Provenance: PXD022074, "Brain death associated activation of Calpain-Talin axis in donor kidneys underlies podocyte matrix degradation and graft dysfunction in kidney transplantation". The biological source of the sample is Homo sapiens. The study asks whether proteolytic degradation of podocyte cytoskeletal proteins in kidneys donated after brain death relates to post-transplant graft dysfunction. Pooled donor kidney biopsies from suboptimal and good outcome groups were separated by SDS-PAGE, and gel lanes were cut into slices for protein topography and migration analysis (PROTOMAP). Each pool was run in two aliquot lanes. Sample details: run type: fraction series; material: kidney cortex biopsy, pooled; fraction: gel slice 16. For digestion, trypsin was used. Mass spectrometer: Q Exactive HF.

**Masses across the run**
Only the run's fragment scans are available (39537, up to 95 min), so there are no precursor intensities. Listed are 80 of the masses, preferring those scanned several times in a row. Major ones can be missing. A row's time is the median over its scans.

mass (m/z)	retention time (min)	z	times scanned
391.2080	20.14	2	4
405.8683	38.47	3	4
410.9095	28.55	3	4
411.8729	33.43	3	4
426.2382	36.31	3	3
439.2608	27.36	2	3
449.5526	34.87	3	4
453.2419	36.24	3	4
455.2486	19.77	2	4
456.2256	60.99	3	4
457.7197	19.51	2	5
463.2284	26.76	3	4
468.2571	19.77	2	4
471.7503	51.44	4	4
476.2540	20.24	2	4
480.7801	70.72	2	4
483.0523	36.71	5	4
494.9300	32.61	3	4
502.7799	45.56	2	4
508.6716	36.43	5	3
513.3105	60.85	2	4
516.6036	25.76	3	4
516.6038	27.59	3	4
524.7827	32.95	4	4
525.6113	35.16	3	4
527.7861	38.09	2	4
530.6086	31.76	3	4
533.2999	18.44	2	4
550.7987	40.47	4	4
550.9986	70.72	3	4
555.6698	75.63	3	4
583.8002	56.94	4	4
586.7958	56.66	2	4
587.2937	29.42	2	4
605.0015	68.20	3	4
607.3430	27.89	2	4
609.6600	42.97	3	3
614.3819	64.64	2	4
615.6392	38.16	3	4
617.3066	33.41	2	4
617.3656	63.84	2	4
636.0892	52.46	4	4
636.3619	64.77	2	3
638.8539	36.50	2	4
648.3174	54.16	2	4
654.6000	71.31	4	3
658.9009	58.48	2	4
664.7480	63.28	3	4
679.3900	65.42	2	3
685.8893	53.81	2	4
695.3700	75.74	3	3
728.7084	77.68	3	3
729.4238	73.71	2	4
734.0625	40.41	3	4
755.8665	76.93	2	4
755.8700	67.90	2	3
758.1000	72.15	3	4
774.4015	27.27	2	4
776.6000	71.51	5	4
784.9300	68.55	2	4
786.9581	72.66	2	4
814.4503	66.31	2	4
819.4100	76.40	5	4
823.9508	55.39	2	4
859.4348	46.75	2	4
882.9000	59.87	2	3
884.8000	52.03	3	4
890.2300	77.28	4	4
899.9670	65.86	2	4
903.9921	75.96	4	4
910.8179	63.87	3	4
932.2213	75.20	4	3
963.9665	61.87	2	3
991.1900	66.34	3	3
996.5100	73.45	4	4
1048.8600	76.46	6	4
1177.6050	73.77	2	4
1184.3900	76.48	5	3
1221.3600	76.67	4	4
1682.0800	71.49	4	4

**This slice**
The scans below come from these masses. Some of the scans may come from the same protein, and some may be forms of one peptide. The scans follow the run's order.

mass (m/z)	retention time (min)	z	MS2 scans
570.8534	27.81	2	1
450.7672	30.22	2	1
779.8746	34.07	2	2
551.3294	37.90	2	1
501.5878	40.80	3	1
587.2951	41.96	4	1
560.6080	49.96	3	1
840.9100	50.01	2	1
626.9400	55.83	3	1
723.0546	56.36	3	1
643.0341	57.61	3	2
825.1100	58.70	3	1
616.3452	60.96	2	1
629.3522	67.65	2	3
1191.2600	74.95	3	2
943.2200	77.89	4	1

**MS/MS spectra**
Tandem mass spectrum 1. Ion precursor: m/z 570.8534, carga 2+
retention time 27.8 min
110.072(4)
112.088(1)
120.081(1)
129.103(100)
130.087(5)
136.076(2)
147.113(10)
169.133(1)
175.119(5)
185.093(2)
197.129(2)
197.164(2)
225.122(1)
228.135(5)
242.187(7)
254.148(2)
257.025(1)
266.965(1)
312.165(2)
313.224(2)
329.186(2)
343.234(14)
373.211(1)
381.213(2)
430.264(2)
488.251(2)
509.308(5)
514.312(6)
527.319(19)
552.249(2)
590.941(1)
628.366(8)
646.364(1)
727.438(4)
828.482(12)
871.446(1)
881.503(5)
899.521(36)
Matches:
1. LKATVTPSPVK: 99%
Source protein: Nuclear ubiquitous casein and cyclin-dependent kinase substrate 1 (NUCKS1, Q9H1E3)
Peak identities:
ion	m/z
y1-H2O	129.103
y1-NH3	130.087
y1	147.113
internal PV-CO	169.133
internal PS	185.093
internal PV	197.129
b2	242.187
b3	313.224
y3	343.234
internal ATVT	373.211
internal PSPV	381.213
y4	430.264
y5-H2O	509.308
y10^2	514.312
y5	527.319
y6	628.366
y7	727.438
y8	828.482
y9-H2O	881.503
y9	899.521

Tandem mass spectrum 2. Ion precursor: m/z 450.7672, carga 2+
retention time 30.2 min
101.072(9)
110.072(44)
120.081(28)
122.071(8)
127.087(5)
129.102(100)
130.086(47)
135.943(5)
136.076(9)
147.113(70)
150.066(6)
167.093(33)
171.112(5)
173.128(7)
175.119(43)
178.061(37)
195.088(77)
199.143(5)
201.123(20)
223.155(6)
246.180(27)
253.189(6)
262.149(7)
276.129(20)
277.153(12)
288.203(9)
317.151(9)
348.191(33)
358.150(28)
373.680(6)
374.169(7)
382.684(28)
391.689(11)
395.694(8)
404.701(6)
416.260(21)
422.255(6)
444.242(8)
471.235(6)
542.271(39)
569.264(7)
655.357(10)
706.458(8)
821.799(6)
Matches:
1. GHYIAIVK: 99%
Source protein: Ubiquitin carboxyl-terminal hydrolase 12 (USP12, O75317)
Peak identities:
ion	m/z
imm. H	110.072
y1-H2O	129.102
y1-NH3	130.086
imm. Y	136.076
y1	147.113
a2	167.093
b2	195.088
y2	246.180
internal YI	277.153
internal YIA	348.191
b3	358.150
y7^2	422.255
b4	471.235
b5	542.271
b6	655.357
y6	706.458

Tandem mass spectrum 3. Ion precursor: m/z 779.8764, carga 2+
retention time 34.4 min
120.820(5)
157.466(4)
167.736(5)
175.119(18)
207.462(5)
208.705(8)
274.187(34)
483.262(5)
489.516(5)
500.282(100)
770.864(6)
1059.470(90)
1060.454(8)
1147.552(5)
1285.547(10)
Matches:
1. VVRENC(cam)WDPEVR: 90%
Source protein: 2-amino-3-carboxymuconate-6-semialdehyde decarboxylase (ACMSD, Q8TDX5)
Peak identities:
ion	m/z
y1	175.119
y2	274.187
y4-NH3	483.262
y4	500.282
p-H2O^2	770.864
b8	1059.470
b10	1285.547

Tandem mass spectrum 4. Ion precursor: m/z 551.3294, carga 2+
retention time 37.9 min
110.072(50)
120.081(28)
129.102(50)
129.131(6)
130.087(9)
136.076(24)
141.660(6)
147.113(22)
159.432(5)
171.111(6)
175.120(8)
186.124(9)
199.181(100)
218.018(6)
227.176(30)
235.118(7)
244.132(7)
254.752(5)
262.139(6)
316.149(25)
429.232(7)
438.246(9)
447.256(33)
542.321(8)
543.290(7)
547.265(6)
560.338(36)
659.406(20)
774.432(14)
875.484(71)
Matches:
1. LLTDVIGKDK: 99%
Source protein: 2-amino-3-carboxymuconate-6-semialdehyde decarboxylase (ACMSD, Q8TDX5)
Peak identities:
ion	m/z
y1-H2O	129.102
y1-NH3	130.087
y1	147.113
internal IG	171.111
internal GK	186.124
a2	199.181
b2	227.176
y2-H2O	244.132
y2	262.139
internal TDV	316.149
y8-H2O^2	429.232
y8^2	438.246
y4	447.256
b5	542.321
y5	560.338
y6	659.406
y7	774.432
y8	875.484

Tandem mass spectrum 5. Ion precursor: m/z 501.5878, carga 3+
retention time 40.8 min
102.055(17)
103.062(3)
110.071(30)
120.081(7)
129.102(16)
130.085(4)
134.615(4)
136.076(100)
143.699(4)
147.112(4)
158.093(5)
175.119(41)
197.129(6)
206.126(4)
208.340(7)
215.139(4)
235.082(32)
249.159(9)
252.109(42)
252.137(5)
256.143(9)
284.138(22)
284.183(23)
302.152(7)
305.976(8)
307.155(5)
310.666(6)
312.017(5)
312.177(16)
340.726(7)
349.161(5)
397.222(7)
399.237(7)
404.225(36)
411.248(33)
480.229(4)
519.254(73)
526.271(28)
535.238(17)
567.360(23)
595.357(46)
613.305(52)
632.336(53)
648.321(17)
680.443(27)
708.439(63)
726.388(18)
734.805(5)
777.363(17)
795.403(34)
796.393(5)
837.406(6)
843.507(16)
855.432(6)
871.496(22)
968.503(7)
Matches:
1. NHPWLELSDVHR: 99%
Source protein: Polymerase delta-interacting protein 2 (POLDIP2, Q9Y2S7)
Peak identities:
ion	m/z
imm. E	102.055
imm. H	110.071
y1-NH3	158.093
y1	175.119
y3^2	206.126
b2-NH3	235.082
b2	252.109
y5^2	307.155
y2	312.177
b3	349.161
internal PWL	397.222
y3	411.248
y4	526.271
b4	535.238
y5	613.305
b5	648.321
y6	726.388
b6	777.363
y7-H2O	837.406
y7	855.432
y8	968.503

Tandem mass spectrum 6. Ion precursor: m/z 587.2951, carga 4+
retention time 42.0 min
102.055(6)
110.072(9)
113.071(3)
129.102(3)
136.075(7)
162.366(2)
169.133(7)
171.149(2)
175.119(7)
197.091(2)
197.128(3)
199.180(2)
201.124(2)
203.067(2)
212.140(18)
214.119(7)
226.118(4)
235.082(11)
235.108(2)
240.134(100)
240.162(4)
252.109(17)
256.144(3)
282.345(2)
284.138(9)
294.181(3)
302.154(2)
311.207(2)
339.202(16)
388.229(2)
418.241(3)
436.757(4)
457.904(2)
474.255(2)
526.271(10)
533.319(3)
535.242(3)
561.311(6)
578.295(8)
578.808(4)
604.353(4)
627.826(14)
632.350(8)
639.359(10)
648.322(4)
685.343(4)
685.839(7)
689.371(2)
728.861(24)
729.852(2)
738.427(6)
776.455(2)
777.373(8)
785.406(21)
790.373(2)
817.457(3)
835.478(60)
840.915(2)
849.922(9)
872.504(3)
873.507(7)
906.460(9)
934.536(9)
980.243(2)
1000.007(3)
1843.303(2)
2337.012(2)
Against scan 5, this peptide measures about 843.41 Da heavier. Shared peaks include that scan's b2, b4, b5, b6 and y1. Shifted by that mass, divided by the ion's charge: that scan's y3^2 to 627.826 (y10^2 here), y5^2 to 728.861 (y12^2 here).
Matches:
1. NHPWLELSDVHRETTENIR: 99%
Source protein: Polymerase delta-interacting protein 2 (POLDIP2, Q9Y2S7)
Peak identities:
ion	m/z
imm. E	102.055
imm. H	110.072
y1	175.119
b2-NH3	235.082
b2	252.109
b4	535.242
y9^2	578.295
y10^2	627.826
b5	648.322
y11^2	685.343
y12^2	728.861
b6	777.373
y13^2	785.406
y14-H2O^2	840.915
y14^2	849.922
y15^2	906.460

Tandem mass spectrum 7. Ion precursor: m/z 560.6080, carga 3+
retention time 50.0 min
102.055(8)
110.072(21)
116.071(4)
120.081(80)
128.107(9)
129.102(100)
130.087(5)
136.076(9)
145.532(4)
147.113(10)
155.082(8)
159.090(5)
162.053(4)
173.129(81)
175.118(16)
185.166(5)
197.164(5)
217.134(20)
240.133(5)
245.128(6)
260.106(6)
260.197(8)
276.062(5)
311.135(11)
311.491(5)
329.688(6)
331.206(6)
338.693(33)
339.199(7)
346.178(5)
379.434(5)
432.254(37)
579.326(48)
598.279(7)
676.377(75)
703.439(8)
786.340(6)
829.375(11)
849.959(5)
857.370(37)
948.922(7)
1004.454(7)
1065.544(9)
Matches:
1. VC(cam)FAHGGGAFPFTVGR: 99%
Source protein: 2-amino-3-carboxymuconate-6-semialdehyde decarboxylase (ACMSD, Q8TDX5)
Peak identities:
ion	m/z
imm. H	110.072
imm. F	120.081
y1	175.118
internal FP-CO	217.134
internal FP	245.128
b2	260.106
y6-H2O^2	329.688
y3	331.206
y6^2	338.693
internal PFT	346.178
y4	432.254
y5	579.326
y6	676.377
b8	786.340
a9	829.375
b9	857.370
b10	1004.454
y11	1065.544

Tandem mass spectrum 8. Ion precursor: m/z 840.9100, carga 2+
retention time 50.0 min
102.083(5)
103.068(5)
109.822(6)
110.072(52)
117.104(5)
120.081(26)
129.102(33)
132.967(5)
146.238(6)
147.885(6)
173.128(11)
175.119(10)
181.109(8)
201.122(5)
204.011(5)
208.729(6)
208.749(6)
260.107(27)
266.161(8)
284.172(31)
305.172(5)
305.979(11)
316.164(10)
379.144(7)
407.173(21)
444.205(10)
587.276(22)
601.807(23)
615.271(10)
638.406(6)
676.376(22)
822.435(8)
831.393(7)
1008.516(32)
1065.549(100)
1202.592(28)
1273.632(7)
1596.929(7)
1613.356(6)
Matches:
1. VC(cam)FAHGGGAFPFTVGR isolated at M+1: 90%
Source protein: 2-amino-3-carboxymuconate-6-semialdehyde decarboxylase (ACMSD, Q8TDX5)
Peak identities:
ion	m/z
imm. H	110.072
imm. F	120.081
internal TV-CO	173.128
y1	175.119
internal TV	201.122
b2	260.107
internal AFP	316.164
internal C(cam)FA	379.144
b3	407.173
a5	587.276
y12^2	601.807
b5	615.271
y6	676.376
p-H2O^2	831.393
y10	1008.516
y11	1065.549
y12	1202.592
y13	1273.632

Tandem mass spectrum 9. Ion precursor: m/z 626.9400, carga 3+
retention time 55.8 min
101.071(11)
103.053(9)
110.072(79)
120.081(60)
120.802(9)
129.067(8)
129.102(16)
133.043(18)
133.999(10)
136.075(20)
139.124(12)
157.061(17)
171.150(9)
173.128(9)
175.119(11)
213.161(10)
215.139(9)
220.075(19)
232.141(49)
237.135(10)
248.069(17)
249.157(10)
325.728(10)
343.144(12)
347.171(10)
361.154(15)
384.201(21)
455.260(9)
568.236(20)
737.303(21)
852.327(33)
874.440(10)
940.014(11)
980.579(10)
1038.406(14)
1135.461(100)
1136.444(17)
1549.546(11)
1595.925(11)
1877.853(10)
Matches:
1. C(cam)SLFVHPWDMQMDGR: 99%
Source protein: 2-amino-3-carboxymuconate-6-semialdehyde decarboxylase (ACMSD, Q8TDX5)
Peak identities:
ion	m/z
imm. Q	101.071
imm. H	110.072
imm. F	120.081
a1	133.043
y1	175.119
a2	220.075
y2	232.141
internal VH	237.135
b2	248.069
b3-H2O	343.144
y3	347.171
b3	361.154
internal FVH	384.201
y9^2	568.236
y6	737.303
y7	852.327
y8	1038.406
y9	1135.461

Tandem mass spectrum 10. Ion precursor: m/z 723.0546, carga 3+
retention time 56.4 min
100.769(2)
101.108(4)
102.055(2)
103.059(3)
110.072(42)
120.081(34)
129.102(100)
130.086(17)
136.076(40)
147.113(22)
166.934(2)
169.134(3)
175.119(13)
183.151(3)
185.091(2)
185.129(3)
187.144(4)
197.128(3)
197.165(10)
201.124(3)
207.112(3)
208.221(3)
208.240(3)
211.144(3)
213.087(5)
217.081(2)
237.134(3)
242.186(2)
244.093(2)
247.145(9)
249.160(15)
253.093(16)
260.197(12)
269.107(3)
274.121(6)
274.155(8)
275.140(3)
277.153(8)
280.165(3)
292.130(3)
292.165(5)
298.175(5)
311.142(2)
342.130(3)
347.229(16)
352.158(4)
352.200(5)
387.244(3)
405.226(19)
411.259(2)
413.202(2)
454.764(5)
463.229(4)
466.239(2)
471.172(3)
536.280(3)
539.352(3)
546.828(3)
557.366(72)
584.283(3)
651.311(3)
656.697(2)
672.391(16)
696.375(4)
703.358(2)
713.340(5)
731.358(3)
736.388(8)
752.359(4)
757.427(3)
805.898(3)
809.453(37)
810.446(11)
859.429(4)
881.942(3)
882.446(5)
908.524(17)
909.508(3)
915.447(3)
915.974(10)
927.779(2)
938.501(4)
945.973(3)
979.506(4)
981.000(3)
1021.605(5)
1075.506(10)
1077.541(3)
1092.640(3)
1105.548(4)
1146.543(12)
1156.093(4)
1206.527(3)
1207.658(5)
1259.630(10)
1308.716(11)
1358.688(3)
Matches:
1. KYLGSFYTDALVHDPLSLK: 99%
Source protein: 2-amino-3-carboxymuconate-6-semialdehyde decarboxylase (ACMSD, Q8TDX5)
Peak identities:
ion	m/z
a1	101.108
imm. H	110.072
imm. F	120.081
y1-H2O	129.102
y1-NH3	130.086
imm. Y	136.076
y1	147.113
internal PL-CO	183.151
internal DP-CO	185.091
internal AL	185.129
internal LS	201.124
internal PL	211.144
internal DP	213.087
internal TD	217.081
internal VH	237.134
y2-H2O	242.186
internal YL-CO	249.160
internal HD	253.093
y2	260.197
internal GSF-H2O	274.121
b2-H2O	274.155
b2-NH3	275.140
internal YL	277.153
internal PLS-H2O	280.165
internal GSF	292.130
b2	292.165
internal PLS	298.175
y3	347.229
b3-H2O	387.244
y7^2	405.226
internal PLSL	411.259
internal DPLS	413.202
y8^2	454.764
internal HDPL	463.229
y5-H2O	539.352
y10^2	546.828
y5	557.366
y6	672.391
b6	696.375
y13^2	736.388
b14^2	805.898
y7	809.453
b7	859.429
y16^2	881.942
y16^2+i	882.446
y8	908.524
y17^2	938.501
b17-NH3^2	945.973
y9	1021.605
b9	1075.506
y10	1092.640
b10	1146.543
y11	1207.658
b11	1259.630
y12	1308.716
b12	1358.688

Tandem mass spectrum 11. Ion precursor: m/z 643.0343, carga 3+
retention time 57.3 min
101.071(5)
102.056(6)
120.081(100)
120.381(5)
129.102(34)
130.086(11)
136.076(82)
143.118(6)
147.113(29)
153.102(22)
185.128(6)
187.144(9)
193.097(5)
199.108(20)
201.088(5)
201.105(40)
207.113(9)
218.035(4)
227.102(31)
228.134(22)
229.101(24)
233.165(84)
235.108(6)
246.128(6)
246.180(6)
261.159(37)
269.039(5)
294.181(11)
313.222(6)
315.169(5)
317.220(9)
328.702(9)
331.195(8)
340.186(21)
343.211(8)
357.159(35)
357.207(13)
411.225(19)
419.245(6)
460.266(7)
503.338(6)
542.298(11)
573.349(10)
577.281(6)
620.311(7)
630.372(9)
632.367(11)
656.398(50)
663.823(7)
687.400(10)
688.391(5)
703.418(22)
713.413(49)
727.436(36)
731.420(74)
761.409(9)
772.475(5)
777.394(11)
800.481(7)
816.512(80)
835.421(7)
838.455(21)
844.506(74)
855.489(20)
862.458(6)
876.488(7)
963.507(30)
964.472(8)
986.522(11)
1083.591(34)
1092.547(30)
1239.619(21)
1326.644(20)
Matches:
1. RFVGLGTLPMQAPELAVK: 99%
Source protein: 2-amino-3-carboxymuconate-6-semialdehyde decarboxylase (ACMSD, Q8TDX5)
Peak identities:
ion	m/z
imm. Q	101.071
imm. E	102.056
imm. F	120.081
y1-H2O	129.102
y1-NH3	130.086
y1	147.113
internal GLG	228.134
y2	246.180
y3	317.220
y6^2	328.702
internal PEL	340.186
internal PMQ	357.159
b7-H2O^2	357.207
internal APEL	411.225
y8-H2O^2	419.245
b4	460.266
y10^2	542.298
b5	573.349
b6	630.372
y6	656.398
b7-H2O	713.413
y7	727.436
b7	731.420
a8	816.512
y8-NH3	838.455
b8	844.506
y8	855.489
y9	986.522
y10	1083.591

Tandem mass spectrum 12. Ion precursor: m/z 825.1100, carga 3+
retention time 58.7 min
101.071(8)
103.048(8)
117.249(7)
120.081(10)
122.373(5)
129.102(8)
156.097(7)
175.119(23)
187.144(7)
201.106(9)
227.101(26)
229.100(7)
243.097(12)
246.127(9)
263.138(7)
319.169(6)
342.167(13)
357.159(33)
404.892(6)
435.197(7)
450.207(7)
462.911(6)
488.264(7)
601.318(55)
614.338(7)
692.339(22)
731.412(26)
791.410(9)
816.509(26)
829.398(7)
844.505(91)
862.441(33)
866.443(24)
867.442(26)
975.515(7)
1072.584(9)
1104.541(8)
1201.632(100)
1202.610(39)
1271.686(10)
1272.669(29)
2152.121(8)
Matches:
1. RFVGLGTLPMQAPELAVKEMER isolated at M+1: 99%
Source protein: 2-amino-3-carboxymuconate-6-semialdehyde decarboxylase (ACMSD, Q8TDX5)
Peak identities:
ion	m/z
imm. Q	101.071
imm. F	120.081
y1	175.119
internal PM-CO	201.106
internal PE	227.101
internal PM	229.100
internal PMQ	357.159
y3	435.197
y8^2	488.264
y10^2	601.318
y5	692.339
b7	731.412
y6	791.410
a8	816.509
b8	844.505
y7	862.441
y8	975.515
b10	1072.584
y10	1201.632
b12	1271.686
y11	1272.669
b20-NH3	2152.121

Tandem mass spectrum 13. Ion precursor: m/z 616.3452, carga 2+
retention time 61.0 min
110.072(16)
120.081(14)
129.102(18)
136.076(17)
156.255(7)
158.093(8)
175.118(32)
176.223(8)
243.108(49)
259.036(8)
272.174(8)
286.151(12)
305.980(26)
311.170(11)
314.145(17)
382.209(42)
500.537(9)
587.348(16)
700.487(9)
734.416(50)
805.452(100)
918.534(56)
Matches:
1. AGNALAFLGLER: 99%
Source protein: 2-amino-3-carboxymuconate-6-semialdehyde decarboxylase (ACMSD, Q8TDX5)
Peak identities:
ion	m/z
imm. F	120.081
y1-NH3	158.093
y1	175.118
b3	243.108
y2-H2O	286.151
b4	314.145
y5	587.348
y6	734.416
y7	805.452
y8	918.534

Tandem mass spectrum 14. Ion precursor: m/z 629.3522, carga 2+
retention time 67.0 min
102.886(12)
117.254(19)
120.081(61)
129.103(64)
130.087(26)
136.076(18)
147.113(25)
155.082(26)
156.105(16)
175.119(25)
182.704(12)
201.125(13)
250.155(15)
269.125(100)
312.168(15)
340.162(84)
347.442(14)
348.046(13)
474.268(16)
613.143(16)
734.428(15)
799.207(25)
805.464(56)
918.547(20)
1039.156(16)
Compared with scan 13, the neutral mass is about 26.01 Da heavier. Recurring here: that scan's y1, y6, y7 and y8. Shifted by that mass: that scan's b3 to 269.125, b4 to 340.162.
Matches:
1. (+26)-AGNALAFLGLER: 85%
Source protein: 2-amino-3-carboxymuconate-6-semialdehyde decarboxylase (ACMSD, Q8TDX5)
Peak identities:
ion	m/z
imm. F	120.081
b2	155.082
y1	175.119
b3	269.125
a4	312.168
b4	340.162
y4	474.268
y6	734.428
y7	805.464
y8	918.547

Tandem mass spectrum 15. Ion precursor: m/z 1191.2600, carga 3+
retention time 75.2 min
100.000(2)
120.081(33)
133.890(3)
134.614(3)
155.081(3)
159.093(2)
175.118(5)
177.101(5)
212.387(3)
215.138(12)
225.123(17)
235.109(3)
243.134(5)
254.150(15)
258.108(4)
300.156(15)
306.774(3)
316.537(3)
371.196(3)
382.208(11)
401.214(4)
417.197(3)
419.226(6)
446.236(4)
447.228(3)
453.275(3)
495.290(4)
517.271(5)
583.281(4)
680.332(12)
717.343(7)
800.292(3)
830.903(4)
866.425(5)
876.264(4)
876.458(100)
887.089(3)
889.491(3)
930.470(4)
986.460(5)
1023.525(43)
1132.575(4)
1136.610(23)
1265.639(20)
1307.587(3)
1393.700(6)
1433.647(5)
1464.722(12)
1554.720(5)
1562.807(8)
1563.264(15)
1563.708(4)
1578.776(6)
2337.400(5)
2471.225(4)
Matches:
1. ELGFPGVQIGTHVN(deam)EWDLNAQELFPVYAAAER: 45%
2. ELGFPGVQIGTHVNEWDLN(deam)AQELFPVYAAAER: 25%
3. ELGFPGVQ(deam)IGTHVNEWDLNAQELFPVYAAAER: 10%
4. ELGFPGVQIGTHVNEWDLNAQELFPVYAAAER isolated at M+1: 5%
A deamidated peptide is hard to tell from a heavier isotope of the unmodified one.
Source protein: 2-amino-3-carboxymuconate-6-semialdehyde decarboxylase (ACMSD, Q8TDX5)
Peak identities, assuming the first:
ion	m/z
imm. F	120.081
internal PG	155.081
imm. W	159.093
y1	175.118
a2	215.138
b2-H2O	225.123
internal YA	235.109
b2	243.134
internal PGV	254.150
internal QE	258.108
b3	300.156
internal PGVQ	382.208
internal FPGV	401.214
a4	419.226
y4	446.236
b4	447.228
internal PGVQI	495.290
y5	517.271
b6-H2O	583.281
y6	680.332
b14-NH3^2	717.343
y8	876.458
y9	1023.525
y10	1136.610
y11	1265.639
y12	1393.700
y13	1464.722
y28^2	1563.264
y14	1578.776

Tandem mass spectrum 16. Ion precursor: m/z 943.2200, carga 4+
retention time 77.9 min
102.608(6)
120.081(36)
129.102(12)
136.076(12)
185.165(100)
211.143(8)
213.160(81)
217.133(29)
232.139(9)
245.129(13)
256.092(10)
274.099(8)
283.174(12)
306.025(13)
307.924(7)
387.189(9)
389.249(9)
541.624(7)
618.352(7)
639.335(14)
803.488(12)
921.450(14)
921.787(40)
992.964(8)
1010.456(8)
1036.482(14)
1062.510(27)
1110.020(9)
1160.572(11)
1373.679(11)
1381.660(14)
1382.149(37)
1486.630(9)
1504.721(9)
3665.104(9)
Matches:
1. VILGTDYPFPLGELEPGKLIESMEEFDEETKNK isolated at M+2: 60%
Source protein: 2-amino-3-carboxymuconate-6-semialdehyde decarboxylase (ACMSD, Q8TDX5), if the peptide is right
Peak identities:
ion	m/z
imm. F	120.081
y1-H2O	129.102
imm. Y	136.076
a2	185.165
internal PL	211.143
b2	213.160
internal PF-CO	217.133
internal PF	245.129
internal PGK	283.174
internal LGTD	387.189
y3	389.249
internal PLGELE	639.335
y24^3	921.450
y24^3+i	921.787
y18^2	1062.510
y24^2	1381.660
y12	1486.630

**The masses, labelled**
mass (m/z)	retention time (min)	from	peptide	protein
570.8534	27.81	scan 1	LKATVTPSPVK	NUCKS1
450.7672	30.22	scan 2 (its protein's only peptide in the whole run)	GHYIAIVK	USP12 (rests on one peptide)
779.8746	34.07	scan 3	VVRENC(cam)WDPEVR	ACMSD
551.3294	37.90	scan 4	LLTDVIGKDK	ACMSD
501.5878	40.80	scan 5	NHPWLELSDVHR	POLDIP2
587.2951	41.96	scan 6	NHPWLELSDVHRETTENIR	POLDIP2
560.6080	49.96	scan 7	VC(cam)FAHGGGAFPFTVGR	ACMSD
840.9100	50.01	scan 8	VC(cam)FAHGGGAFPFTVGR isolated at M+1	ACMSD
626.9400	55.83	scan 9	C(cam)SLFVHPWDMQMDGR	ACMSD
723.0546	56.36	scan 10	KYLGSFYTDALVHDPLSLK	ACMSD
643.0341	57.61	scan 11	RFVGLGTLPMQAPELAVK	ACMSD
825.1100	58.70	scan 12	RFVGLGTLPMQAPELAVKEMER isolated at M+1	ACMSD
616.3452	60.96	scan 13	AGNALAFLGLER	ACMSD
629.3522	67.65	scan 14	(+26)-AGNALAFLGLER	ACMSD
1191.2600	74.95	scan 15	ELGFPGVQIGTHVN(deam)EWDLNAQELFPVYAAAER (uncertain)	ACMSD
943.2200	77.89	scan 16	VILGTDYPFPLGELEPGKLIESMEEFDEETKNK isolated at M+2 (uncertain)	ACMSD, if the peptide is right

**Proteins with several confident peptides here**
- Scans 3, 4, 7, 8, 9, 10, 11, 12, 13, 14 and 15: 9 peptides of 2-amino-3-carboxymuconate-6-semialdehyde decarboxylase (ACMSD, Q8TDX5). These scans cover residues 48-59, 110-131, 135-166, 169-183, 220-235, 257-285 and 321-332 of its 336 residues. Scan 16 may belong here too.
- Scans 5 and 6: 2 peptides of Polymerase delta-interacting protein 2 (POLDIP2, Q9Y2S7). These scans cover residues 224-242 of its 368 residues.